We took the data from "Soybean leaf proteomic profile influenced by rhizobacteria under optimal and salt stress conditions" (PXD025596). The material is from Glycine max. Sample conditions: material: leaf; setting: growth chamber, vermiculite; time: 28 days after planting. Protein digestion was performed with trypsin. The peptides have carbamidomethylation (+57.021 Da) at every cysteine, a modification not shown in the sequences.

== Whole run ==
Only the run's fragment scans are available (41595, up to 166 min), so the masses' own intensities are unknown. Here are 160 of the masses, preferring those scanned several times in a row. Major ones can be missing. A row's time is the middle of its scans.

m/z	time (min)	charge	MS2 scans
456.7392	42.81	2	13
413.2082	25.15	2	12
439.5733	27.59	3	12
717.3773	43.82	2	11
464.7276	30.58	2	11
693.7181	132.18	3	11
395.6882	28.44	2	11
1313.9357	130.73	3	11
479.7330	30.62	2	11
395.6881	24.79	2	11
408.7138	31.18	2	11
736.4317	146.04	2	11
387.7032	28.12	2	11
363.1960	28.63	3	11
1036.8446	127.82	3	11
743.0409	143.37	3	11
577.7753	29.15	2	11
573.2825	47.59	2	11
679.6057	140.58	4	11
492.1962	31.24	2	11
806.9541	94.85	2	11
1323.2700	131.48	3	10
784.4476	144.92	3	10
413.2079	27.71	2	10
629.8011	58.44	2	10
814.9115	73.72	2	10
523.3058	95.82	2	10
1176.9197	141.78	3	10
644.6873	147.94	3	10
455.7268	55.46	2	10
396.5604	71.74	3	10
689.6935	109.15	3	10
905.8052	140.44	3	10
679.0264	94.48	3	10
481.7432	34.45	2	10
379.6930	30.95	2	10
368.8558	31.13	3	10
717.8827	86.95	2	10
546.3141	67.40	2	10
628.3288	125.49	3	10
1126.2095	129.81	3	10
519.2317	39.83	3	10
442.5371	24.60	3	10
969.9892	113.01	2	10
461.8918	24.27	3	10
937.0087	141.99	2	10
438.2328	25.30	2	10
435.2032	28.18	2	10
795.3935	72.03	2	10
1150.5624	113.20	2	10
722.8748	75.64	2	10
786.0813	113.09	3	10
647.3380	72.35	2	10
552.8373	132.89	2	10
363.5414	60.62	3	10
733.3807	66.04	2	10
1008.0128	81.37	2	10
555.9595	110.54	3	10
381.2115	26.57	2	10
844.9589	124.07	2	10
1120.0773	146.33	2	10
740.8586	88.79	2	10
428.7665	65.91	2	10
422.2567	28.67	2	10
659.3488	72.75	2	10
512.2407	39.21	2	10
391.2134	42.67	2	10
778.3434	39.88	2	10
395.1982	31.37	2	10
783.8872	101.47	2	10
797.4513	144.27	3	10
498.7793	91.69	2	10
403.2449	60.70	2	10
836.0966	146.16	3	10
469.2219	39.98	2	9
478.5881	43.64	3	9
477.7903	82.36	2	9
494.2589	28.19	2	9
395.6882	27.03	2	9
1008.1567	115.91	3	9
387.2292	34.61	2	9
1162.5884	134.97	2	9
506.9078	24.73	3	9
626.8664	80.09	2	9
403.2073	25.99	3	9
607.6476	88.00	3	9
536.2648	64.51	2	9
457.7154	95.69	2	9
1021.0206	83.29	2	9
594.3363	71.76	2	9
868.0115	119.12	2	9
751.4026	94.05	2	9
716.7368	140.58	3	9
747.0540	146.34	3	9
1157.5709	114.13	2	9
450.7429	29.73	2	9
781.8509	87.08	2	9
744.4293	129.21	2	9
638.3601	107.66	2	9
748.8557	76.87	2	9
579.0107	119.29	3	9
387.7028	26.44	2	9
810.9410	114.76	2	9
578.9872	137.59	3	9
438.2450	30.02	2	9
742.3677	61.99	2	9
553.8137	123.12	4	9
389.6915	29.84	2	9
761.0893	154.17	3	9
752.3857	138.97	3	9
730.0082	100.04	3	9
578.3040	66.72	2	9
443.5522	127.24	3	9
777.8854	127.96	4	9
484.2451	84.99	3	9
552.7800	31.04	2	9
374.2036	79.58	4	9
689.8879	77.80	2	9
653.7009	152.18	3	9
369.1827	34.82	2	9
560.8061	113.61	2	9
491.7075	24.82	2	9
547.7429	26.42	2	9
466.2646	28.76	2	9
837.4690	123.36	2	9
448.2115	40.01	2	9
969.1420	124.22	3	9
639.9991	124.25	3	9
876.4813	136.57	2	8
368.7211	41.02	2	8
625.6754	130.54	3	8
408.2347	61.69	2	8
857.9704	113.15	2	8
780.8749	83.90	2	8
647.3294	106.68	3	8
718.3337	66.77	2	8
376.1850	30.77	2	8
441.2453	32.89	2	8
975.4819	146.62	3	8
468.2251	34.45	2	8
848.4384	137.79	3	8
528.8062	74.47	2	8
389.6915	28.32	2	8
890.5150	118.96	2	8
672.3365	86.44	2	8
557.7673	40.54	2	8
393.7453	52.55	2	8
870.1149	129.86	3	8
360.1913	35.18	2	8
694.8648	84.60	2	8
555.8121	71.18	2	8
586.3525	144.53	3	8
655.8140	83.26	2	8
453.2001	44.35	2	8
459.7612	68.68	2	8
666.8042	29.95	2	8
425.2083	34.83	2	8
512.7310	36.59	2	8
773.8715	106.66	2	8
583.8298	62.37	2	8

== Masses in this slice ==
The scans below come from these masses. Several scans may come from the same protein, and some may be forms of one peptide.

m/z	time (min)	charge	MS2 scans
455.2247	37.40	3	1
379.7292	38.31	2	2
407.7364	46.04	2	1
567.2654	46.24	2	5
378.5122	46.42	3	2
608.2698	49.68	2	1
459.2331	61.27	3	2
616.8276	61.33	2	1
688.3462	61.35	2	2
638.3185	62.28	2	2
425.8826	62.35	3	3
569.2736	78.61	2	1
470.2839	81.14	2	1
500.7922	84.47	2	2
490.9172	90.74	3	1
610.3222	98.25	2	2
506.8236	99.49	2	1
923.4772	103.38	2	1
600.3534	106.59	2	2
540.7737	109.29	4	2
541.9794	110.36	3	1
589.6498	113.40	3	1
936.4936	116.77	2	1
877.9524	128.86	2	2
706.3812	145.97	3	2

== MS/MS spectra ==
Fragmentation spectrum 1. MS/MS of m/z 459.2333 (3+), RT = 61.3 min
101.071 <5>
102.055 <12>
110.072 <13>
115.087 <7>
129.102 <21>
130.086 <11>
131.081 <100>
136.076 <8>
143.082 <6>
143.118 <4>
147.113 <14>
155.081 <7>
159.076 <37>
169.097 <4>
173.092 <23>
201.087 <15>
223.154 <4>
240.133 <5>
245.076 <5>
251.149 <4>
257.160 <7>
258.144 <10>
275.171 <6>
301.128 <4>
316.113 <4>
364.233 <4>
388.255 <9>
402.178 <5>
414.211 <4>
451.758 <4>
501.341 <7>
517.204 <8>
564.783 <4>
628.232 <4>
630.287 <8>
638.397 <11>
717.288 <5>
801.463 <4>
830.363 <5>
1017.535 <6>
Hits:
1) SAAEDTYHIIQK 0.99
Source protein: Outer envelope pore protein 16, chloroplastic (LOC100499674, I1M4W7)
Peak annotations: 147.113 -> y1+ +K; 275.171 -> y2+ +Q; 388.255 -> y3+ +I; 501.341 -> y4+ +I; 638.397 -> y5+ +H; 801.463 -> y6+ +Y; 451.758 -> y7++ +T; 1017.535 -> y8+ +D; 159.076 -> b2+ +SA; 129.102 -> y1-H2O+; 130.086 -> y1-NH3+; 257.160 -> y2-H2O+; 258.144 -> y2-NH3+; 564.783 -> y9-H2O++; 131.081 -> a2+; 115.087 -> internal AA-CO; 143.082 -> internal AA; 173.092 -> internal AE-CO; 201.087 -> internal AE; 223.154 -> internal HI-CO; 245.076 -> internal ED; 251.149 -> internal HI; 301.128 -> internal YH; 316.113 -> internal AED; 364.233 -> internal HII; 402.178 -> internal TYH; 414.211 -> internal YHI; 517.204 -> internal DTYH; 101.071 -> imm Q; 102.055 -> imm E; 110.072 -> imm H; 136.076 -> imm Y

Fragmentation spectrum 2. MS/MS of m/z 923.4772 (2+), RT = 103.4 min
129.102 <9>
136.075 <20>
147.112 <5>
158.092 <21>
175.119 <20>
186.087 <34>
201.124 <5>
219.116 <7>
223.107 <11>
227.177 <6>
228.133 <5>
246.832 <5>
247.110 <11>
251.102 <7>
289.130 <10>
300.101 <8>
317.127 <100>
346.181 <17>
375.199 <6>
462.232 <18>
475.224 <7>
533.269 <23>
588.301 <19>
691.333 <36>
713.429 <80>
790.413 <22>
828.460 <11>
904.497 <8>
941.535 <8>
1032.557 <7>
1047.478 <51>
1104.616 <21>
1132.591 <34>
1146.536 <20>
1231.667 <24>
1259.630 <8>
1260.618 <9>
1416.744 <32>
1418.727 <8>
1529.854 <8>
Hits:
1) NAMIGGAVTGALVSAASNNK 0.99
Source protein: Outer envelope pore protein 16, chloroplastic (LOC100499674, I1M4W7)
Peak annotations: 147.112 -> y1+ +K; 375.199 -> y3+ +NN; 462.232 -> y4+ +S; 533.269 -> y5+ +A; 691.333 -> y7+ +SA; 790.413 -> y8+ +V; 1132.591 -> y12+; 1231.667 -> y13+ +V; 1416.744 -> y16+ +GGA; 1529.854 -> y17+ +I; 186.087 -> b2+ +NA; 317.127 -> b3+ +M; 129.102 -> y1-H2O+; 300.101 -> b3-NH3+; 158.092 -> a2+; 289.130 -> a3+; 201.124 -> internal VT; 228.133 -> internal IGG

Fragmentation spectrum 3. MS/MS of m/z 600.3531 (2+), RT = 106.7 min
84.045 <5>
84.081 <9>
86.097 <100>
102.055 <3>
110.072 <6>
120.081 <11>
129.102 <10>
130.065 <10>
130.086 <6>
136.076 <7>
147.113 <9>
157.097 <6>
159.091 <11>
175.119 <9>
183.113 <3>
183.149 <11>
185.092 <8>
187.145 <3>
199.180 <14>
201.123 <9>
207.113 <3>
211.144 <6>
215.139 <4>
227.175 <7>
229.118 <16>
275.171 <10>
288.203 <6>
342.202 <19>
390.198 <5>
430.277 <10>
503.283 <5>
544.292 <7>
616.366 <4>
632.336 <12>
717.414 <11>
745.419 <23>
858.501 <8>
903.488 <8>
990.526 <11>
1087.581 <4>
Hits:
1) LDLILSDAALR 0.99
Source protein: Adenylosuccinate synthetase, chloroplastic (LOC100792329, I1JNF2)
Peak annotations: 175.119 -> y1+ +R; 288.203 -> y2+ +L; 430.277 -> y4+ +AA; 632.336 -> y6+ +SD; 745.419 -> y7+ +L; 858.501 -> y8+ +I; 229.118 -> b2+ +LD; 342.202 -> b3+ +L; 201.123 -> a2+; 199.180 -> internal LI-CO; 227.175 -> internal LI; 86.097 -> imm L/I
Likely co-fragmented peptide: LPSWTLLDGAK/2 at m/z 600.83, with 147.113 -> y1+; 211.144 -> b2+; 275.171 -> y3+; 390.198 -> y4+; 503.283 -> y5+; 616.366 -> y6+; 717.414 -> y7+; 903.488 -> y8+; 990.526 -> y9+; 1087.581 -> y10+

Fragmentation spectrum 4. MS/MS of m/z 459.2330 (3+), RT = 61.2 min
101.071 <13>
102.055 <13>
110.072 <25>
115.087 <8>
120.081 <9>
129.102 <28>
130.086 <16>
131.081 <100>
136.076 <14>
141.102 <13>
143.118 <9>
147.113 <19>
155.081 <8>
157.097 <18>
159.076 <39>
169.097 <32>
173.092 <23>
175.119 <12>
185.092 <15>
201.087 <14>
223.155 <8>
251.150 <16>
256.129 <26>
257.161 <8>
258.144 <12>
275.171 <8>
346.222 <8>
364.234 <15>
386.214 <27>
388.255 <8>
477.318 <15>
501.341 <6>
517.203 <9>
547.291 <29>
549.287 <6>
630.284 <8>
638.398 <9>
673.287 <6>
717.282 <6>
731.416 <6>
Same precursor as scan 1 and at about the same time. The peaks in common include scan 1's b2+, y1+, y2+, y3+, y4+ and y5+.
Hits:
1) SAAEDTYHIIQK 0.99
Source protein: Outer envelope pore protein 16, chloroplastic (LOC100499674, I1M4W7)
Peak annotations: 147.113 -> y1+ +K; 275.171 -> y2+ +Q; 388.255 -> y3+ +I; 501.341 -> y4+ +I; 638.398 -> y5+ +H; 159.076 -> b2+ +SA; 129.102 -> y1-H2O+; 130.086 -> y1-NH3+; 257.161 -> y2-H2O+; 258.144 -> y2-NH3+; 131.081 -> a2+; 364.234 -> internal HII; 517.203 -> internal DTYH; 101.071 -> imm Q; 102.055 -> imm E; 110.072 -> imm H; 136.076 -> imm Y

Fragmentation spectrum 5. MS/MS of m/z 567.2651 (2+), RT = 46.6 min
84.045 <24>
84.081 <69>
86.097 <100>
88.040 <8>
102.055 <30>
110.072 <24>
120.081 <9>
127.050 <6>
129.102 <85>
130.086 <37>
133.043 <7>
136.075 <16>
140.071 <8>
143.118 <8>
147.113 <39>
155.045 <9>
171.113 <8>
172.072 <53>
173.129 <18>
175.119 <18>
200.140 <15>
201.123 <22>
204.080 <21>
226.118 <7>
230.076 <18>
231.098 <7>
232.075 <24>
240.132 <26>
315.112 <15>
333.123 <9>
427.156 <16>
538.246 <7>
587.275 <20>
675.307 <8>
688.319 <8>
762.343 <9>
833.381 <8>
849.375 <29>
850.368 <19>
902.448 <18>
Hits:
1) GNISSHDFEK 0.99
Source protein: Outer envelope pore protein 16, chloroplastic (LOC100499674, I1M4W7)
Peak annotations: 147.113 -> y1+ +K; 538.246 -> y4+ +DFE; 675.307 -> y5+ +H; 762.343 -> y6+ +S; 849.375 -> y7+ +S; 172.072 -> b2+ +GN; 129.102 -> y1-H2O+; 130.086 -> y1-NH3+; 155.045 -> b2-NH3+; 427.156 -> internal SSHD; 84.045 -> imm E-H2O; 84.081 -> imm K-NH3; 86.097 -> imm L/I; 88.040 -> imm D; 102.055 -> imm E; 110.072 -> imm H; 120.081 -> imm F

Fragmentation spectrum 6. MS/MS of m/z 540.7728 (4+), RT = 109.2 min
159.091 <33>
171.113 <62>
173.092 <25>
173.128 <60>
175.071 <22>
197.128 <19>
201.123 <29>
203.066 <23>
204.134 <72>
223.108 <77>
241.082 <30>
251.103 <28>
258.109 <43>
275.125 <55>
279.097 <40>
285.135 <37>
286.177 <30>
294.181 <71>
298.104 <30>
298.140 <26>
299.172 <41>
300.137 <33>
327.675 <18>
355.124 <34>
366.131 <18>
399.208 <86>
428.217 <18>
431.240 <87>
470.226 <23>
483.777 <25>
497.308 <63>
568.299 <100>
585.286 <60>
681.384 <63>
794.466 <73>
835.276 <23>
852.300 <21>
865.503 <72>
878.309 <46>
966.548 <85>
Hits:
1) AVQEGGSSYDSLTALIHHFK 0.99
Source protein: Glycosyltransferase (SG-9, I1MKT8)
Peak annotations: 294.181 -> y2+ +FK; 431.240 -> y3+ +H; 568.299 -> y4+ +H; 681.384 -> y5+ +I; 794.466 -> y6+ +L; 865.503 -> y7+ +A; 966.548 -> y8+ +T; 483.777 -> y8++; 171.113 -> b2+ +AV; 299.172 -> b3+ +Q; 428.217 -> b4+ +E; 286.177 -> internal LTA; 366.131 -> internal SYD

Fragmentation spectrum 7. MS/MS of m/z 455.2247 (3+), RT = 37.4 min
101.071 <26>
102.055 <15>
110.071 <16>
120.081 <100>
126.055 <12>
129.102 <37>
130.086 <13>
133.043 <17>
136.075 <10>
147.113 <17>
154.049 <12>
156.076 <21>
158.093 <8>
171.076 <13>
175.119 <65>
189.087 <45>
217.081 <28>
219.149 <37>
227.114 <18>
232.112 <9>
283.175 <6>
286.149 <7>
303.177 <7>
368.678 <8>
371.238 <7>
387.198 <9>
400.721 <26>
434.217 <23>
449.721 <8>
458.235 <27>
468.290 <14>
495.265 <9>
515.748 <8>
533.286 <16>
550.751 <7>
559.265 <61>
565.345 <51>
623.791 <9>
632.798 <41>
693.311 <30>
Hits:
1) VFSDDKERPDR 0.99
Source protein: DUF1995 domain-containing protein (LOC100782973, A0A0R0ERM2)
Peak annotations: 175.119 -> y1+ +R; 387.198 -> y3+ +PD; 400.721 -> y6++ +KER; 458.235 -> y7++ +D; 515.748 -> y8++ +D; 559.265 -> y9++ +S; 632.798 -> y10++ +F; 158.093 -> y1-NH3+; 449.721 -> y7-NH3++; 550.751 -> y9-NH3++; 623.791 -> y10-H2O++; 219.149 -> a2+; 286.149 -> internal ER; 102.055 -> imm E; 120.081 -> imm F

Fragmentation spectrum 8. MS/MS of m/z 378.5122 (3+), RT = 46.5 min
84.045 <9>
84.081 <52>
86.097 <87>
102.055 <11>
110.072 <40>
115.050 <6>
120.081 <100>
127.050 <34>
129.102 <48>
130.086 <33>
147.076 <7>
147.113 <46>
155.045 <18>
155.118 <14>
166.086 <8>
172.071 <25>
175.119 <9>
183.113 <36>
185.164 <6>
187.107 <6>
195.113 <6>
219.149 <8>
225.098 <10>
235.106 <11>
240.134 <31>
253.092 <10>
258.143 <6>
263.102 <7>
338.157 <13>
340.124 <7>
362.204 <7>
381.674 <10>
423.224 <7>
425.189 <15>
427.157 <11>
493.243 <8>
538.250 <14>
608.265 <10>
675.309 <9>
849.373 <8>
The same neutral mass as scan 5, at another charge and at about the same time. Shared peaks include scan 5's b2+, y1+, y4+, y5+ and y7+.
Hits:
1) GNISSHDFEK 0.99
Source protein: Outer envelope pore protein 16, chloroplastic (LOC100499674, I1M4W7)
Peak annotations: 147.113 -> y1+ +K; 423.224 -> y3+ +FE; 538.250 -> y4+ +D; 675.309 -> y5+ +H; 338.157 -> y5++; 381.674 -> y6++ +S; 849.373 -> y7+ +S; 425.189 -> y7++; 172.071 -> b2+ +GN; 129.102 -> y1-H2O+; 130.086 -> y1-NH3+; 258.143 -> y2-H2O+; 155.045 -> b2-NH3+; 225.098 -> internal SH; 235.106 -> internal DF-CO; 253.092 -> internal HD; 263.102 -> internal DF; 340.124 -> internal SHD; 427.157 -> internal SSHD; 84.045 -> imm E-H2O; 84.081 -> imm K-NH3; 86.097 -> imm L/I; 102.055 -> imm E; 110.072 -> imm H; 120.081 -> imm F

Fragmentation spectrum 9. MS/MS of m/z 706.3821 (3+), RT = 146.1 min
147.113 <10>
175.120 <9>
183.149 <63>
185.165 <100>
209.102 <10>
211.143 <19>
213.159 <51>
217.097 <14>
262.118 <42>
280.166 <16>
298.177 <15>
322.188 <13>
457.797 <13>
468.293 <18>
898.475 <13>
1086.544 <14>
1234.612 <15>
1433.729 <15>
Hits:
1) LVFNPISIFDVCMIHAIK 0.90
Source protein: Glycosyltransferase (SG-9, I1MKT8)
Peak annotations: 147.113 -> y1+ +K; 468.293 -> y4+ +HAI; 1086.544 -> y9+; 1433.729 -> y12+ +SIF; 213.159 -> b2+ +LV; 185.165 -> a2+; 183.149 -> internal PI-CO; 209.102 -> internal HA; 211.143 -> internal PI; 262.118 -> internal FN; 280.166 -> internal PIS-H2O; 298.177 -> internal PIS; 322.188 -> internal IHA

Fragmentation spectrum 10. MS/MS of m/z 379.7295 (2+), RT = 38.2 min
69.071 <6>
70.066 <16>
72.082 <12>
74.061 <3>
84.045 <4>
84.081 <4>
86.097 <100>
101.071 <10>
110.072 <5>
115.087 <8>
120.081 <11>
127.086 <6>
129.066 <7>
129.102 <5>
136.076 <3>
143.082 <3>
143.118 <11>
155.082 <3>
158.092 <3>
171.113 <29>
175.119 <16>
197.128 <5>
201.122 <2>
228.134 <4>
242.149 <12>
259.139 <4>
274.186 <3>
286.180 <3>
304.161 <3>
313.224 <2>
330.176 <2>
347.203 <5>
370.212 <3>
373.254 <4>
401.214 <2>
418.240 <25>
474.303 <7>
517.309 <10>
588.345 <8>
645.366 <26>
Hits:
1) IGAVAATR 0.99
Source protein: Outer envelope pore protein 16, chloroplastic (LOC100499674, I1M4W7)
Peak annotations: 175.119 -> y1+ +R; 347.203 -> y3+ +AT; 418.240 -> y4+ +A; 517.309 -> y5+ +V; 588.345 -> y6+ +A; 645.366 -> y7+ +G; 171.113 -> b2+ +IG; 242.149 -> b3+ +A; 158.092 -> y1-NH3+; 259.139 -> y2-NH3+; 330.176 -> y3-NH3+; 401.214 -> y4-NH3+; 143.118 -> a2+; 101.071 -> internal GA-CO; 115.087 -> internal AA-CO; 129.066 -> internal GA; 143.082 -> internal AA; 228.134 -> internal GAV; 72.082 -> imm V; 74.061 -> imm T; 86.097 -> imm L/I

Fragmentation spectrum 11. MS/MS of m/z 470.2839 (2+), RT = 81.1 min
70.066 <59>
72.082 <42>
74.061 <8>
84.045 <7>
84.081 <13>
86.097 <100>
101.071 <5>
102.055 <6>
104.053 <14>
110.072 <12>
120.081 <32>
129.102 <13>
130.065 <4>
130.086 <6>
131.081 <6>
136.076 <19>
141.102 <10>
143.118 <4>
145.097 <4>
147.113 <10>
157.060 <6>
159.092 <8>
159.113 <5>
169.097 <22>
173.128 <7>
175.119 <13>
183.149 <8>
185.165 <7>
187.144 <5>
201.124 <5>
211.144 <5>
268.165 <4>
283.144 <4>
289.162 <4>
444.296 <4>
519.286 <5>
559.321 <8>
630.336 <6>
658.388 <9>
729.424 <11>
Hits:
1) LPAVDLVGR 0.99
Source protein: Protein kinase domain-containing protein (LOC102662178, I1MUE2)
Peak annotations: 175.119 -> y1+ +R; 444.296 -> y4+ +LVG; 559.321 -> y5+ +D; 658.388 -> y6+ +V; 729.424 -> y7+ +A; 211.144 -> b2+ +LP; 183.149 -> a2+; 141.102 -> internal PA-CO; 169.097 -> internal PA; 268.165 -> internal PAV; 70.066 -> imm P; 72.082 -> imm V; 86.097 -> imm L/I

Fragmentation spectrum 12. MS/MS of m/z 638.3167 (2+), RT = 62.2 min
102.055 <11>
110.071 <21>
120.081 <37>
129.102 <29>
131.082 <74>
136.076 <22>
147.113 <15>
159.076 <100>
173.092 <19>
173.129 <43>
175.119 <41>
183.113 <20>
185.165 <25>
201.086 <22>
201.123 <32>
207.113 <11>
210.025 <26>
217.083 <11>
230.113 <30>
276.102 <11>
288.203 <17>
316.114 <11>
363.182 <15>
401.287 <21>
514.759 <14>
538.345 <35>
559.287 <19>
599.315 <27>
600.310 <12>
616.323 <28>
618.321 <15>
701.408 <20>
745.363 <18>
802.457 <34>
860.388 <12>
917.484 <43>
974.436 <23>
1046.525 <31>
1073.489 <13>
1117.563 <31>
Hits:
1) SAAEDTYHIIR 0.90
Source protein: a variant or close relative of Outer envelope pore protein 16, chloroplastic (LOC100499674, I1M4W7)
Peak annotations: 175.119 -> y1+ +R; 288.203 -> y2+ +I; 401.287 -> y3+ +I; 538.345 -> y4+ +H; 701.408 -> y5+ +Y; 802.457 -> y6+ +T; 917.484 -> y7+ +D; 1046.525 -> y8+ +E; 1117.563 -> y9+ +A; 559.287 -> y9++; 159.076 -> b2+ +SA; 230.113 -> b3+ +A; 514.759 -> y8-H2O++; 131.082 -> a2+; 173.092 -> internal AE-CO; 201.086 -> internal AE; 217.083 -> internal DT; 316.114 -> internal AED; 102.055 -> imm E; 110.071 -> imm H; 136.076 -> imm Y

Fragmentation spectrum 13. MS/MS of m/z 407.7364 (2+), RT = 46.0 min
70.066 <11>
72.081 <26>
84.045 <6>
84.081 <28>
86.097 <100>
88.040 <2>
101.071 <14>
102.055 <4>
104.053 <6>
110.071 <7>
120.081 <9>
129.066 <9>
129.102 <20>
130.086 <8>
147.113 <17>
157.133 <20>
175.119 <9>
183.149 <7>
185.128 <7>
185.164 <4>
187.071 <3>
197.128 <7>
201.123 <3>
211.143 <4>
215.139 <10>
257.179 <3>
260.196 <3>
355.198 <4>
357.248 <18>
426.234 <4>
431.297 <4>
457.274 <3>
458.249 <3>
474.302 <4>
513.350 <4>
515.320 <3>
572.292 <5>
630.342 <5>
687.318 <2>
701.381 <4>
Hits:
1) LADGTPIK 0.99
Source protein: Adenylosuccinate synthetase, chloroplastic (LOC100792329, I1JNF2)
Peak annotations: 147.113 -> y1+ +K; 260.196 -> y2+ +I; 357.248 -> y3+ +P; 515.320 -> y5+ +GT; 630.342 -> y6+ +D; 701.381 -> y7+ +A; 185.128 -> b2+ +LA; 129.102 -> y1-H2O+; 130.086 -> y1-NH3+; 157.133 -> a2+; 183.149 -> internal PI-CO; 187.071 -> internal AD; 211.143 -> internal PI; 70.066 -> imm P; 84.081 -> imm K-NH3; 86.097 -> imm L/I; 88.040 -> imm D

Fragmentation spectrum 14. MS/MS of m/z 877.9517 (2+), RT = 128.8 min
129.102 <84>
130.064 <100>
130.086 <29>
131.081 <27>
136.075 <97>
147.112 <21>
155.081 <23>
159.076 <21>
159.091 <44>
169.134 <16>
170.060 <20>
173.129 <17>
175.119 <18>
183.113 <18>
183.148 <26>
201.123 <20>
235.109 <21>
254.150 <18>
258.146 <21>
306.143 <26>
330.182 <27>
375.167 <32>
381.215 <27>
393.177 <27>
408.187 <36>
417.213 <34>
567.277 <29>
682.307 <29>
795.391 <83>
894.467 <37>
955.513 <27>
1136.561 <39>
Hits:
1) SAFSLLNQVIDEYQK 0.99
Source protein: VAMP-like protein YKT61 (GLYMA_09G097700, I1L2D3)
Peak annotations: 147.112 -> y1+ +K; 567.277 -> y4+ +EYQ; 682.307 -> y5+ +D; 795.391 -> y6+ +I; 894.467 -> y7+ +V; 1136.561 -> y9+ +NQ; 159.076 -> b2+ +SA; 306.143 -> b3+ +F; 393.177 -> b4+ +S; 129.102 -> y1-H2O+; 130.086 -> y1-NH3+; 258.146 -> y2-NH3+; 375.167 -> b4-H2O+; 131.081 -> a2+; 173.129 -> internal SL-CO; 183.113 -> internal SL-H2O; 201.123 -> internal SL; 235.109 -> internal FS; 136.075 -> imm Y

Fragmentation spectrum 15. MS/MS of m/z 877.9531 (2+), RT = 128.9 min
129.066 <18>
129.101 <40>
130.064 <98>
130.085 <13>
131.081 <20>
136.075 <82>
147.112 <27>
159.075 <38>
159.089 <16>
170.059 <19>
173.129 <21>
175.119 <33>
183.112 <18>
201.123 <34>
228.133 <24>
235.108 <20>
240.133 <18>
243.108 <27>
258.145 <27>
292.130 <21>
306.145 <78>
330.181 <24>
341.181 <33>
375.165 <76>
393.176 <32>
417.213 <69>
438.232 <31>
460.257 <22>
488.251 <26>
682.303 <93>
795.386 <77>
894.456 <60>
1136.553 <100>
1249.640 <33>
Same precursor as scan 14 and at about the same time. Shared peaks include that scan's b2+, b3+, b4+, y1+, y5+, y6+, y7+ and y9+.
Hits:
1) SAFSLLNQVIDEYQK 0.99
Source protein: VAMP-like protein YKT61 (GLYMA_09G097700, I1L2D3)
Peak annotations: 147.112 -> y1+ +K; 438.232 -> y3+ +YQ; 682.303 -> y5+ +DE; 795.386 -> y6+ +I; 894.456 -> y7+ +V; 1136.553 -> y9+ +NQ; 1249.640 -> y10+ +L; 159.075 -> b2+ +SA; 306.145 -> b3+ +F; 393.176 -> b4+ +S; 129.101 -> y1-H2O+; 130.085 -> y1-NH3+; 258.145 -> y2-NH3+; 375.165 -> b4-H2O+; 488.251 -> b5-H2O+; 131.081 -> a2+; 173.129 -> internal SL-CO; 183.112 -> internal SL-H2O; 201.123 -> internal SL; 228.133 -> internal LN; 235.108 -> internal FS; 243.108 -> internal NQ; 292.130 -> internal YQ; 136.075 -> imm Y

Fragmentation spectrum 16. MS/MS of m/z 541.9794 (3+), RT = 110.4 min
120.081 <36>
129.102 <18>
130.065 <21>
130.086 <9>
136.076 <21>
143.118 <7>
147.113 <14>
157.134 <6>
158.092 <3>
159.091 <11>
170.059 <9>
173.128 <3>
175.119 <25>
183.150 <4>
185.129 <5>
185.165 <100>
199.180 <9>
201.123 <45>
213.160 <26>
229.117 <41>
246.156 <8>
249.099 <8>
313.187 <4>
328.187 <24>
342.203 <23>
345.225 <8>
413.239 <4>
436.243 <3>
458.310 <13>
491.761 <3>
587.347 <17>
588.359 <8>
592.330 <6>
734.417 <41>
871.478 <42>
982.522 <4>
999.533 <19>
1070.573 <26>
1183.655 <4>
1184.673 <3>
Hits:
1) LVDILAQHFEIVAR 0.99
Source protein: Adenylosuccinate synthetase, chloroplastic (LOC100792329, I1JNF2)
Peak annotations: 175.119 -> y1+ +R; 246.156 -> y2+ +A; 345.225 -> y3+ +V; 458.310 -> y4+ +I; 587.347 -> y5+ +E; 734.417 -> y6+ +F; 871.478 -> y7+ +H; 436.243 -> y7++; 999.533 -> y8+ +Q; 1070.573 -> y9+ +A; 1183.655 -> y10+ +L; 592.330 -> y10++; 213.160 -> b2+ +LV; 328.187 -> b3+ +D; 158.092 -> y1-NH3+; 491.761 -> y8-NH3++; 185.165 -> a2+; 157.134 -> internal LA-CO; 185.129 -> internal LA; 201.123 -> internal DI-CO; 229.117 -> internal DI; 313.187 -> internal LAQ; 342.203 -> internal DIL; 413.239 -> internal DILA; 120.081 -> imm F

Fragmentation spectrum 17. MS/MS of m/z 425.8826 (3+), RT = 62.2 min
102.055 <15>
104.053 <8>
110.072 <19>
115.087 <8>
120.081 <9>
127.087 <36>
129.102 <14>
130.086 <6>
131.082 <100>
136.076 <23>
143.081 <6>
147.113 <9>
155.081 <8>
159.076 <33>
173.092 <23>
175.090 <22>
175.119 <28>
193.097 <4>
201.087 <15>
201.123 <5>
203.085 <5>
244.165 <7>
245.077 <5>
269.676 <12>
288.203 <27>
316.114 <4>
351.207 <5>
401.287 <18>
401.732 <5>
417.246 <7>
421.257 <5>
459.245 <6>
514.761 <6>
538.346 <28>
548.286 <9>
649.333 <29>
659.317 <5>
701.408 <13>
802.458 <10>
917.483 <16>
Same neutral mass as scan 12, at another charge and at about the same time. Shared peaks include scan 12's b2+, y1+, y2+, y3+, y4+, y5+, y6+ and y7+.
Hits:
1) SAAEDTYHIIR 0.99
Source protein: a variant or close relative of Outer envelope pore protein 16, chloroplastic (LOC100499674, I1M4W7)
Peak annotations: 175.119 -> y1+ +R; 288.203 -> y2+ +I; 401.287 -> y3+ +I; 538.346 -> y4+ +H; 269.676 -> y4++; 701.408 -> y5+ +Y; 351.207 -> y5++; 802.458 -> y6+ +T; 401.732 -> y6++; 917.483 -> y7+ +D; 459.245 -> y7++; 159.076 -> b2+ +SA; 514.761 -> y8-H2O++; 131.082 -> a2+; 115.087 -> internal AA-CO; 143.081 -> internal AA; 173.092 -> internal AE-CO; 201.087 -> internal AE; 245.077 -> internal ED; 316.114 -> internal AED; 102.055 -> imm E; 110.072 -> imm H; 136.076 -> imm Y

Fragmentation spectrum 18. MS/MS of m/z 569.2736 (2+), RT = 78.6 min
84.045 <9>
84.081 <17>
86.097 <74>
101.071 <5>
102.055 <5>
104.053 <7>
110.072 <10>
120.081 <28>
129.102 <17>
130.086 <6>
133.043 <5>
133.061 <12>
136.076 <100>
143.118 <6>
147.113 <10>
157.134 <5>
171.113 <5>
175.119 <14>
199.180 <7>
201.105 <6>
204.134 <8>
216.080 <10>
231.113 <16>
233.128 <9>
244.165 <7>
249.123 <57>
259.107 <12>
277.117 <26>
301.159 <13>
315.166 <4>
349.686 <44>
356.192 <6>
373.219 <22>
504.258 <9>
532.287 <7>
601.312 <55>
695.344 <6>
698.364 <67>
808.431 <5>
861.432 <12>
Hits:
1) EFYPPMPTR 0.99
Source protein: DUF642 domain-containing protein (LOC100804119, C6TJT0)
Peak annotations: 175.119 -> y1+ +R; 373.219 -> y3+ +PT; 504.258 -> y4+ +M; 601.312 -> y5+ +P; 301.159 -> y5++; 698.364 -> y6+ +P; 349.686 -> y6++; 861.432 -> y7+ +Y; 277.117 -> b2+ +EF; 356.192 -> y3-NH3+; 259.107 -> b2-H2O+; 102.055 -> a1+; 249.123 -> a2+; 84.045 -> imm E-H2O; 104.053 -> imm M; 120.081 -> imm F; 136.076 -> imm Y

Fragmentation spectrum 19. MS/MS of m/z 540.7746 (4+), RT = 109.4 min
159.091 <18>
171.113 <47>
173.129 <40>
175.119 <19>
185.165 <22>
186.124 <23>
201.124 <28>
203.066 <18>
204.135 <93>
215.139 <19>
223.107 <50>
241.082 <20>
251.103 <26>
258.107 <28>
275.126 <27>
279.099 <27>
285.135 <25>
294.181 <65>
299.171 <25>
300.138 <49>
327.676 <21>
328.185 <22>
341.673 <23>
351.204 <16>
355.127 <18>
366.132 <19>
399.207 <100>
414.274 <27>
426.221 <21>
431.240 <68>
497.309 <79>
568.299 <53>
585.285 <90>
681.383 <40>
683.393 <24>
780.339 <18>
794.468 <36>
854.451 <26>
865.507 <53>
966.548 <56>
Same precursor as scan 6 and at about the same time. Recurring here: scan 6's b3+, y2+, y3+, y4+, y5+, y6+, y7+ and y8+.
Hits:
1) AVQEGGSSYDSLTALIHHFK 0.90
Source protein: Glycosyltransferase (SG-9, I1MKT8)
Peak annotations: 294.181 -> y2+ +FK; 431.240 -> y3+ +H; 568.299 -> y4+ +H; 681.383 -> y5+ +I; 794.468 -> y6+ +L; 865.507 -> y7+ +A; 966.548 -> y8+ +T; 171.113 -> b2+ +AV; 299.171 -> b3+ +Q; 366.132 -> internal SYD

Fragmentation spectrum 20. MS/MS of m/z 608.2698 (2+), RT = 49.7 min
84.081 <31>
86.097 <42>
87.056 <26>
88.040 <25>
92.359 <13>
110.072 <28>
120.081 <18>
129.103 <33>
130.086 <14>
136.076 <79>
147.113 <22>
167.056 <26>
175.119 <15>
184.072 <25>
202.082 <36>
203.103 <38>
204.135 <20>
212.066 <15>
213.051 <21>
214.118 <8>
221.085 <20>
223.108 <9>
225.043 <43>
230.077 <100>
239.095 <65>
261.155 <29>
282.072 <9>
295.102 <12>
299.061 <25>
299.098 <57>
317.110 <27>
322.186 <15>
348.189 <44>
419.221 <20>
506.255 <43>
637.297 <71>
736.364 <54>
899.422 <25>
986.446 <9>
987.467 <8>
Hits:
1) NDSYVMSASGGK 0.99
Source protein: CTLH domain-containing protein (LOC100805156, I1MU67)
Peak annotations: 147.113 -> y1+ +K; 204.135 -> y2+ +G; 261.155 -> y3+ +G; 348.189 -> y4+ +S; 419.221 -> y5+ +A; 506.255 -> y6+ +S; 637.297 -> y7+ +M; 736.364 -> y8+ +V; 899.422 -> y9+ +Y; 986.446 -> y10+ +S; 230.077 -> b2+ +ND; 317.110 -> b3+ +S; 129.103 -> y1-H2O+; 130.086 -> y1-NH3+; 212.066 -> b2-H2O+; 213.051 -> b2-NH3+; 299.098 -> b3-H2O+; 87.056 -> a1+; 202.082 -> a2+; 84.081 -> imm K-NH3; 88.040 -> imm D; 136.076 -> imm Y

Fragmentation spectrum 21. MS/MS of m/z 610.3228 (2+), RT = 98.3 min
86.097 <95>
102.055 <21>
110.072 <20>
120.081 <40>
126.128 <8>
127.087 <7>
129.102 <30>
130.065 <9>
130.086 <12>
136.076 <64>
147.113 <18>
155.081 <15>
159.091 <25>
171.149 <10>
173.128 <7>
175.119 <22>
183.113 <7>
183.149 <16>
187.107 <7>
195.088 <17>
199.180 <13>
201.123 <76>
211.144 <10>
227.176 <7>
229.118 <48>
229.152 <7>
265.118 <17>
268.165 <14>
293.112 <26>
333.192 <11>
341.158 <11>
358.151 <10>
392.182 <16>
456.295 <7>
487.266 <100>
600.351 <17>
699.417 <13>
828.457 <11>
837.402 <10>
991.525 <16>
Hits:
1) VEYEVLPGWK 0.99
Source protein: Adenylosuccinate synthetase, chloroplastic (LOC100792329, I1JNF2)
Peak annotations: 147.113 -> y1+ +K; 333.192 -> y2+ +W; 487.266 -> y4+ +PG; 600.351 -> y5+ +L; 699.417 -> y6+ +V; 828.457 -> y7+ +E; 991.525 -> y8+ +Y; 229.118 -> b2+ +VE; 392.182 -> b3+ +Y; 129.102 -> y1-H2O+; 130.086 -> y1-NH3+; 201.123 -> a2+; 127.087 -> internal PG-CO; 155.081 -> internal PG; 183.149 -> internal LP-CO; 211.144 -> internal LP; 265.118 -> internal EY-CO; 268.165 -> internal LPG; 293.112 -> internal EY; 341.158 -> internal PGW; 86.097 -> imm L/I; 102.055 -> imm E; 136.076 -> imm Y; 159.091 -> imm W

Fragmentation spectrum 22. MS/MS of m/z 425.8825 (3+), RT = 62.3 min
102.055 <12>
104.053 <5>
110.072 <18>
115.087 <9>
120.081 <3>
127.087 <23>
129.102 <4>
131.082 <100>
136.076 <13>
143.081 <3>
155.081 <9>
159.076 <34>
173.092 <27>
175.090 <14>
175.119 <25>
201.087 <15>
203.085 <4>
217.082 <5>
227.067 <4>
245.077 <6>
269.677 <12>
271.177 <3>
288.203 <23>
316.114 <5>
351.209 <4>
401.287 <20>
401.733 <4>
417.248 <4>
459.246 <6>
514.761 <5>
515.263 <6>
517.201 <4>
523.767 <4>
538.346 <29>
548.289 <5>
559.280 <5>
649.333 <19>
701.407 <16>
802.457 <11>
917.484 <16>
The same precursor as scan 17 and at about the same time. Recurring here: scan 17's y4+, y4++, y5+, y5++, y6+, y6++, y7+ and y7++.
Hits:
1) SAAEDTYHIIR 0.99
Source protein: a variant or close relative of Outer envelope pore protein 16, chloroplastic (LOC100499674, I1M4W7)
Peak annotations: 175.119 -> y1+ +R; 288.203 -> y2+ +I; 401.287 -> y3+ +I; 538.346 -> y4+ +H; 269.677 -> y4++; 701.407 -> y5+ +Y; 351.209 -> y5++; 802.457 -> y6+ +T; 401.733 -> y6++; 917.484 -> y7+ +D; 459.246 -> y7++; 523.767 -> y8++ +E; 559.280 -> y9++ +A; 159.076 -> b2+ +SA; 271.177 -> y2-NH3+; 514.761 -> y8-H2O++; 131.082 -> a2+; 115.087 -> internal AA-CO; 143.081 -> internal AA; 173.092 -> internal AE-CO; 201.087 -> internal AE; 217.082 -> internal DT; 227.067 -> internal ED-H2O; 245.077 -> internal ED; 316.114 -> internal AED; 515.263 -> internal TYHI; 517.201 -> internal DTYH; 102.055 -> imm E; 110.072 -> imm H; 136.076 -> imm Y

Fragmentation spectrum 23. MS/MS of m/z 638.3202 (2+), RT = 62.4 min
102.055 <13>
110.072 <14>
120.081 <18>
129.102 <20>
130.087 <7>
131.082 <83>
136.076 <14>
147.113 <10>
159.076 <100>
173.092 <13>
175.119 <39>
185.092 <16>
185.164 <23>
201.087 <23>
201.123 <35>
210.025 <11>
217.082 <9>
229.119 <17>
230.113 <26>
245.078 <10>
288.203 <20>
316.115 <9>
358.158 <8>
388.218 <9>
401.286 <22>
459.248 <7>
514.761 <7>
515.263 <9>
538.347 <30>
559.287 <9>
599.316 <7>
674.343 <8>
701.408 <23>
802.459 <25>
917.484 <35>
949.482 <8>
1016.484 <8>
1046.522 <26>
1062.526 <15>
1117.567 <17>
Same neutral mass as scan 17, in a different charge state and at about the same time. The peaks in common include that scan's y1+, y2+, y3+, y4+, y5+, y6+, y7+ and y7++.
Hits:
1) SAAEDTYHIIR 0.99
Source protein: a variant or close relative of Outer envelope pore protein 16, chloroplastic (LOC100499674, I1M4W7)
Peak annotations: 175.119 -> y1+ +R; 288.203 -> y2+ +I; 401.286 -> y3+ +I; 538.347 -> y4+ +H; 701.408 -> y5+ +Y; 802.459 -> y6+ +T; 917.484 -> y7+ +D; 459.248 -> y7++; 1046.522 -> y8+ +E; 1117.567 -> y9+ +A; 559.287 -> y9++; 159.076 -> b2+ +SA; 230.113 -> b3+ +A; 514.761 -> y8-H2O++; 131.082 -> a2+; 173.092 -> internal AE-CO; 201.087 -> internal AE; 217.082 -> internal DT; 245.078 -> internal ED; 316.115 -> internal AED; 515.263 -> internal TYHI; 102.055 -> imm E; 110.072 -> imm H; 136.076 -> imm Y

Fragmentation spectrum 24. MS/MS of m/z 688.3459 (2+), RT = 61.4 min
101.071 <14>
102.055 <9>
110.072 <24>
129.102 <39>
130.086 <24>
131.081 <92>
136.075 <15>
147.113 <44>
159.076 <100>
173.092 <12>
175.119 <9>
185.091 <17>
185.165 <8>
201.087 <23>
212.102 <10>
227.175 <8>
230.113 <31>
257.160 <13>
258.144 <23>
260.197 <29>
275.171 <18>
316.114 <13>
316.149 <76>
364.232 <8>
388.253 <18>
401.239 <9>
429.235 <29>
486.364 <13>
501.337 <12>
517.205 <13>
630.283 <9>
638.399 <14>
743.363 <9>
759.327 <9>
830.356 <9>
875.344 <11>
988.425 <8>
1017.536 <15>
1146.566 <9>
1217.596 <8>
Same neutral mass as scan 4, at another charge and at about the same time. Shared peaks include scan 4's b2+, y1+, y2+, y3+, y4+ and y5+.
Hits:
1) SAAEDTYHIIQK 0.99
Source protein: Outer envelope pore protein 16, chloroplastic (LOC100499674, I1M4W7)
Peak annotations: 147.113 -> y1+ +K; 275.171 -> y2+ +Q; 388.253 -> y3+ +I; 501.337 -> y4+ +I; 638.399 -> y5+ +H; 401.239 -> y6++ +Y; 1017.536 -> y8+ +DT; 1146.566 -> y9+ +E; 1217.596 -> y10+ +A; 159.076 -> b2+ +SA; 230.113 -> b3+ +A; 875.344 -> b8+; 988.425 -> b9+ +I; 129.102 -> y1-H2O+; 130.086 -> y1-NH3+; 257.160 -> y2-H2O+; 258.144 -> y2-NH3+; 212.102 -> b3-H2O+; 131.081 -> a2+; 173.092 -> internal AE-CO; 201.087 -> internal AE; 227.175 -> internal II; 316.114 -> internal AED; 364.232 -> internal HII; 517.205 -> internal DTYH; 101.071 -> imm Q; 102.055 -> imm E; 110.072 -> imm H; 136.075 -> imm Y

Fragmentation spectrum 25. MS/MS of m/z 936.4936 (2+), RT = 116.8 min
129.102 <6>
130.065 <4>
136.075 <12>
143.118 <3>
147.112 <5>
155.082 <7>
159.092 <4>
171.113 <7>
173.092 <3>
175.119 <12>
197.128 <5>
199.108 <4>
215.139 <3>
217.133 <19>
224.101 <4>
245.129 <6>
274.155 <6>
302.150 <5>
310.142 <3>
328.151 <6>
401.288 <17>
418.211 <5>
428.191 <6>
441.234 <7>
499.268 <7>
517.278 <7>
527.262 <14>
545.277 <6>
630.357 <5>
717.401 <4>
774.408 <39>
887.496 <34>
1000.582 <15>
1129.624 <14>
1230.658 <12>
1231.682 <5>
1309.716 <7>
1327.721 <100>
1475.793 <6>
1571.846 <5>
Hits:
1) VGSGPFPTEILGSGGDLLR 0.99
Source protein: Adenylosuccinate synthetase, chloroplastic (LOC100792329, I1JNF2)
Peak annotations: 175.119 -> y1+ +R; 401.288 -> y3+ +LL; 630.357 -> y6+ +GGD; 717.401 -> y7+ +S; 774.408 -> y8+ +G; 887.496 -> y9+ +L; 1000.582 -> y10+ +I; 1129.624 -> y11+ +E; 1230.658 -> y12+ +T; 1327.721 -> y13+ +P; 1571.846 -> y15+ +PF; 545.277 -> b6+; 1309.716 -> y13-H2O+; 527.262 -> b6-H2O+; 129.102 -> a2+; 517.278 -> a6+; 143.118 -> internal LG-CO; 155.082 -> internal GP; 171.113 -> internal LG; 199.108 -> internal PT; 217.133 -> internal PF-CO; 245.129 -> internal PF; 302.150 -> internal GPF; 310.142 -> internal PTE-H2O; 328.151 -> internal PTE; 441.234 -> internal PTEI

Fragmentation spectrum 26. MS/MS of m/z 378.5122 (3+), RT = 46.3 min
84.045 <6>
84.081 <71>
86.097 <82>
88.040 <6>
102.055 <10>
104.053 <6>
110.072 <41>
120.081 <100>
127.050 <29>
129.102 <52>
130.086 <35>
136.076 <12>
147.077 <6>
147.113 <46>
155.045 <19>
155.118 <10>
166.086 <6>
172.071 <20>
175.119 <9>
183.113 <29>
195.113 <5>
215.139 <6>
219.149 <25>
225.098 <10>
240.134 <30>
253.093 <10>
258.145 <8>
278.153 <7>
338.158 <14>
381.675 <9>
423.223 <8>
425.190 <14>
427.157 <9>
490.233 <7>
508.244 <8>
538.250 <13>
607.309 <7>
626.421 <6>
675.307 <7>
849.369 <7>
The same precursor as scan 8 and at about the same time. Recurring here: scan 8's y1+, y3+, y4+, y5+, y5++, y6++, y7+ and y7++.
Hits:
1) GNISSHDFEK 0.99
Source protein: Outer envelope pore protein 16, chloroplastic (LOC100499674, I1M4W7)
Peak annotations: 147.113 -> y1+ +K; 423.223 -> y3+ +FE; 538.250 -> y4+ +D; 675.307 -> y5+ +H; 338.158 -> y5++; 381.675 -> y6++ +S; 849.369 -> y7+ +S; 425.190 -> y7++; 172.071 -> b2+ +GN; 129.102 -> y1-H2O+; 130.086 -> y1-NH3+; 258.145 -> y2-H2O+; 155.045 -> b2-NH3+; 225.098 -> internal SH; 253.093 -> internal HD; 427.157 -> internal SSHD; 84.045 -> imm E-H2O; 84.081 -> imm K-NH3; 86.097 -> imm L/I; 88.040 -> imm D; 102.055 -> imm E; 110.072 -> imm H; 120.081 -> imm F

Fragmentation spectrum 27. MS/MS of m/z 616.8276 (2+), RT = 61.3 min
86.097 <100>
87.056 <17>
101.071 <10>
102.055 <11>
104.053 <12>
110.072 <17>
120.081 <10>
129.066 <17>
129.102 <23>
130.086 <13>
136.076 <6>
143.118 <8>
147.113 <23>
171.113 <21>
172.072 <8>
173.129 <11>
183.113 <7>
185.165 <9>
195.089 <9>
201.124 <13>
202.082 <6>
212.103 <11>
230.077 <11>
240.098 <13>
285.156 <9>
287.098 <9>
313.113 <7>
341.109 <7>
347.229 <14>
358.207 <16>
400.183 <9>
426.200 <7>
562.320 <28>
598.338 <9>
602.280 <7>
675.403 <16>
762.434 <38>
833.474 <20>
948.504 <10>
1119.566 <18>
Hits:
1) LGNDASISQSIK 0.99
Source protein: DUF642 domain-containing protein (LOC100804119, C6TJT0)
Peak annotations: 147.113 -> y1+ +K; 347.229 -> y3+ +SI; 562.320 -> y5+ +SQ; 675.403 -> y6+ +I; 762.434 -> y7+ +S; 833.474 -> y8+ +A; 948.504 -> y9+ +D; 1119.566 -> y11+ +GN; 171.113 -> b2+ +LG; 285.156 -> b3+ +N; 400.183 -> b4+ +D; 129.102 -> y1-H2O+; 130.086 -> y1-NH3+; 143.118 -> a2+; 172.072 -> internal GN; 173.129 -> internal SI-CO; 183.113 -> internal SI-H2O; 201.124 -> internal SI; 202.082 -> internal ND-CO; 230.077 -> internal ND; 287.098 -> internal GND; 86.097 -> imm L/I; 87.056 -> imm N; 101.071 -> imm Q

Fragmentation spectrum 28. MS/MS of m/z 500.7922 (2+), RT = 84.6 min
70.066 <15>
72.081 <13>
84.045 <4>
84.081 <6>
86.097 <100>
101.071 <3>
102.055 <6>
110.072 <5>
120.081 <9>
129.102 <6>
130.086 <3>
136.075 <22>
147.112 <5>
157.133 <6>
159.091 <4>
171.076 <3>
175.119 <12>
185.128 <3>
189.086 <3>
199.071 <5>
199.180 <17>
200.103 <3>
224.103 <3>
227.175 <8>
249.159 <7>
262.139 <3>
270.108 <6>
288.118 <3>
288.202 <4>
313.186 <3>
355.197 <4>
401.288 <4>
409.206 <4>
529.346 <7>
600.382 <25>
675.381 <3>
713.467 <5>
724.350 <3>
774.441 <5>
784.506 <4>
Hits:
1) ESAIAQIIR 0.99
Source protein: DUF642 domain-containing protein (LOC100804119, C6TJT0)
Peak annotations: 175.119 -> y1+ +R; 288.202 -> y2+ +I; 401.288 -> y3+ +I; 529.346 -> y4+ +Q; 600.382 -> y5+ +A; 713.467 -> y6+ +I; 784.506 -> y7+ +A; 288.118 -> b3+ +ESA; 199.071 -> b2-H2O+; 270.108 -> b3-H2O+; 102.055 -> a1+; 189.086 -> a2+; 157.133 -> internal AI-CO; 185.128 -> internal AI; 199.180 -> internal II-CO; 200.103 -> internal AQ; 227.175 -> internal II; 313.186 -> internal IAQ; 84.045 -> imm E-H2O; 86.097 -> imm L/I; 101.071 -> imm Q

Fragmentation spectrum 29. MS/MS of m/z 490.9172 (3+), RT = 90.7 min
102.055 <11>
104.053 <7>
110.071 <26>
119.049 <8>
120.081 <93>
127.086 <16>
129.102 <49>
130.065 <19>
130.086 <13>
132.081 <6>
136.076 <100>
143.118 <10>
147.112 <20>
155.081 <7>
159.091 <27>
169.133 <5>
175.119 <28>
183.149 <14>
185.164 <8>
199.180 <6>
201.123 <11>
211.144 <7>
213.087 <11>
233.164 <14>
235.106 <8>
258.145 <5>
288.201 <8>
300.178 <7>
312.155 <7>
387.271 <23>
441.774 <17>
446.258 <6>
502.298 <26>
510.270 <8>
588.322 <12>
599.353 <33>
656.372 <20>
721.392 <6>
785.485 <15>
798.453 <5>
Hits:
1) FKDFNYGPDVLR 0.99
Source protein: a variant or close relative of Adenylosuccinate synthetase, chloroplastic (LOC100792329, I1JNF2)
Peak annotations: 175.119 -> y1+ +R; 288.201 -> y2+ +L; 387.271 -> y3+ +V; 502.298 -> y4+ +D; 599.353 -> y5+ +P; 300.178 -> y5++; 656.372 -> y6+ +G; 127.086 -> internal GP-CO; 155.081 -> internal GP; 213.087 -> internal PD; 312.155 -> internal PDV; 120.081 -> imm F; 136.076 -> imm Y

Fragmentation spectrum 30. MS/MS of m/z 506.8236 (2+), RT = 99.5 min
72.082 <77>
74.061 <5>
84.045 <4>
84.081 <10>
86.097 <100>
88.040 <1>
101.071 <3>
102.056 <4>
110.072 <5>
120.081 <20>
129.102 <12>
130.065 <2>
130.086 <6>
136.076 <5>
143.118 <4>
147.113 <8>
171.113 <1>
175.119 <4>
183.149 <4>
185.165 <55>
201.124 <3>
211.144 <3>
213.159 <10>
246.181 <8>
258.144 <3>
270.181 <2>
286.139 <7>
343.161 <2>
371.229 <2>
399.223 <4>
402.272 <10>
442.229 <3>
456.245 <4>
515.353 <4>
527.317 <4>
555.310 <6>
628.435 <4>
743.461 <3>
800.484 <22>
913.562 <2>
Hits:
1) VLGDLIGVVK 0.99
Source protein: Adenylosuccinate synthetase, chloroplastic (LOC100792329, I1JNF2)
Peak annotations: 147.113 -> y1+ +K; 246.181 -> y2+ +V; 402.272 -> y4+ +GV; 515.353 -> y5+ +I; 628.435 -> y6+ +L; 743.461 -> y7+ +D; 800.484 -> y8+ +G; 913.562 -> y9+ +L; 213.159 -> b2+ +VL; 270.181 -> b3+ +G; 129.102 -> y1-H2O+; 130.086 -> y1-NH3+; 185.165 -> a2+; 143.118 -> internal LG-CO; 171.113 -> internal LG; 286.139 -> internal LGD; 399.223 -> internal LGDL; 72.082 -> imm V; 84.081 -> imm K-NH3; 86.097 -> imm L/I; 88.040 -> imm D

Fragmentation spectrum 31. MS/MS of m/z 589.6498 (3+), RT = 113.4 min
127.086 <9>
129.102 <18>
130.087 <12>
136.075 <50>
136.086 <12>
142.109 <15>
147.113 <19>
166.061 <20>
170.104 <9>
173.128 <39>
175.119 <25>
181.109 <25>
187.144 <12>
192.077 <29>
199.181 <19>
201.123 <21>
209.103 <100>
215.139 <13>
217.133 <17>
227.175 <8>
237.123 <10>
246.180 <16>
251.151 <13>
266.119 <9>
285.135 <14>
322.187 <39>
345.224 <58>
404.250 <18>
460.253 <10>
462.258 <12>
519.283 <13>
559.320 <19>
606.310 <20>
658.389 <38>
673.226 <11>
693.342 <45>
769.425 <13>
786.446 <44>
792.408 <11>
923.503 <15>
Hits:
1) AHLLFDFHQVVDGLR 0.99
Source protein: Adenylosuccinate synthetase, chloroplastic (LOC100792329, I1JNF2)
Peak annotations: 175.119 -> y1+ +R; 345.224 -> y3+ +GL; 460.253 -> y4+ +D; 559.320 -> y5+ +V; 658.389 -> y6+ +V; 786.446 -> y7+ +Q; 923.503 -> y8+ +H; 462.258 -> y8++; 209.103 -> b2+ +AH; 322.187 -> b3+ +L; 769.425 -> y7-NH3+; 181.109 -> a2+; 199.181 -> internal LL-CO; 227.175 -> internal LL; 251.151 -> internal HL; 285.135 -> internal FH

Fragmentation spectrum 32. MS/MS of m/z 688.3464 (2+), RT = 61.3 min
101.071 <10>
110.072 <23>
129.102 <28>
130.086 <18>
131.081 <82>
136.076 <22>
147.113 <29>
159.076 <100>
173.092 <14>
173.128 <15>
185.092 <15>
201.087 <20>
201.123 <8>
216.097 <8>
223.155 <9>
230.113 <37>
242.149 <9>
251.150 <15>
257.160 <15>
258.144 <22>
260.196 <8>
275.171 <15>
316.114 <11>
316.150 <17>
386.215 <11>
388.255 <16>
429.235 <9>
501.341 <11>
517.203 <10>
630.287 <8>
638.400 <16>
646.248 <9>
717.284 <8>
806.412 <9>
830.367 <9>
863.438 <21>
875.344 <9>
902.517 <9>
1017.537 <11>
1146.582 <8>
The same neutral mass as scan 1, at another charge and at about the same time. The peaks in common include scan 1's b2+, y1+, y2+, y3+, y4+, y5+ and y8+.
Hits:
1) SAAEDTYHIIQK 0.99
Source protein: Outer envelope pore protein 16, chloroplastic (LOC100499674, I1M4W7)
Peak annotations: 147.113 -> y1+ +K; 275.171 -> y2+ +Q; 388.255 -> y3+ +I; 501.341 -> y4+ +I; 638.400 -> y5+ +H; 902.517 -> y7+ +TY; 1017.537 -> y8+ +D; 1146.582 -> y9+ +E; 159.076 -> b2+ +SA; 230.113 -> b3+ +A; 875.344 -> b8+; 129.102 -> y1-H2O+; 130.086 -> y1-NH3+; 257.160 -> y2-H2O+; 258.144 -> y2-NH3+; 131.081 -> a2+; 173.092 -> internal AE-CO; 201.087 -> internal AE; 223.155 -> internal HI-CO; 242.149 -> internal IQ; 251.150 -> internal HI; 316.114 -> internal AED; 517.203 -> internal DTYH; 101.071 -> imm Q; 110.072 -> imm H; 136.076 -> imm Y

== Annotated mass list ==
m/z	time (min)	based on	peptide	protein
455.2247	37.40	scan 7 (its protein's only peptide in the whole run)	VFSDDKERPDR	DUF1995 domain-containing protein (A0A0R0ERM2) (rests on one peptide)
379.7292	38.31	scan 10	IGAVAATR	Outer envelope pore protein 16, chloroplastic (I1M4W7)
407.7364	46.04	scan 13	LADGTPIK	Adenylosuccinate synthetase, chloroplastic (I1JNF2)
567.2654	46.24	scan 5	GNISSHDFEK	Outer envelope pore protein 16, chloroplastic (I1M4W7)
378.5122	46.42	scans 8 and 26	GNISSHDFEK	Outer envelope pore protein 16, chloroplastic (I1M4W7)
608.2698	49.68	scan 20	NDSYVMSASGGK	CTLH domain-containing protein (I1MU67)
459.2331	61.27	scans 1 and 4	SAAEDTYHIIQK	Outer envelope pore protein 16, chloroplastic (I1M4W7)
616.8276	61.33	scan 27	LGNDASISQSIK	DUF642 domain-containing protein (C6TJT0)
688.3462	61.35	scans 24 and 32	SAAEDTYHIIQK	Outer envelope pore protein 16, chloroplastic (I1M4W7)
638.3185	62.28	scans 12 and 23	SAAEDTYHIIR	a variant or close relative of Outer envelope pore protein 16, chloroplastic (I1M4W7)
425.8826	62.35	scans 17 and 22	SAAEDTYHIIR	a variant or close relative of Outer envelope pore protein 16, chloroplastic (I1M4W7)
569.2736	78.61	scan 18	EFYPPMPTR	DUF642 domain-containing protein (C6TJT0)
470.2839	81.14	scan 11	LPAVDLVGR	Protein kinase domain-containing protein (I1MUE2)
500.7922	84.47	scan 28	ESAIAQIIR	DUF642 domain-containing protein (C6TJT0)
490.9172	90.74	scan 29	FKDFNYGPDVLR	a variant or close relative of Adenylosuccinate synthetase, chloroplastic (I1JNF2)
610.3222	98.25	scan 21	VEYEVLPGWK	Adenylosuccinate synthetase, chloroplastic (I1JNF2)
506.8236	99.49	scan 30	VLGDLIGVVK	Adenylosuccinate synthetase, chloroplastic (I1JNF2)
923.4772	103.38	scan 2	NAMIGGAVTGALVSAASNNK	Outer envelope pore protein 16, chloroplastic (I1M4W7)
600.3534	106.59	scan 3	LDLILSDAALR	Adenylosuccinate synthetase, chloroplastic (I1JNF2)
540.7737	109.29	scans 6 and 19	AVQEGGSSYDSLTALIHHFK	SG-9
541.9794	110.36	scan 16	LVDILAQHFEIVAR	Adenylosuccinate synthetase, chloroplastic (I1JNF2)
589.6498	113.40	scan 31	AHLLFDFHQVVDGLR	Adenylosuccinate synthetase, chloroplastic (I1JNF2)
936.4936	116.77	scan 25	VGSGPFPTEILGSGGDLLR	Adenylosuccinate synthetase, chloroplastic (I1JNF2)
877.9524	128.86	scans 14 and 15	SAFSLLNQVIDEYQK	VAMP-like protein YKT61 (I1L2D3)
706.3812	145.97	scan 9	LVFNPISIFDVCMIHAIK	SG-9

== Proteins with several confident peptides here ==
- Scans 1, 2, 4, 5, 8, 10, 12, 17, 22, 23, 24, 26 and 32: 5 peptides of Outer envelope pore protein 16, chloroplastic (LOC100499674, I1M4W7) or of its close relatives.
- Scans 3, 13, 16, 21, 25, 29, 30 and 31: 8 peptides of Adenylosuccinate synthetase, chloroplastic (LOC100792329, I1JNF2) or of its close relatives.
- Scans 6, 9 and 19: 2 peptides of Glycosyltransferase (SG-9, I1MKT8). These scans cover residues 144-161 and 459-478 of its 493 residues.
- Scans 18, 27 and 28: 3 peptides of DUF642 domain-containing protein (LOC100804119, C6TJT0). These scans cover residues 91-102, 186-194 and 265-273 of its 367 residues.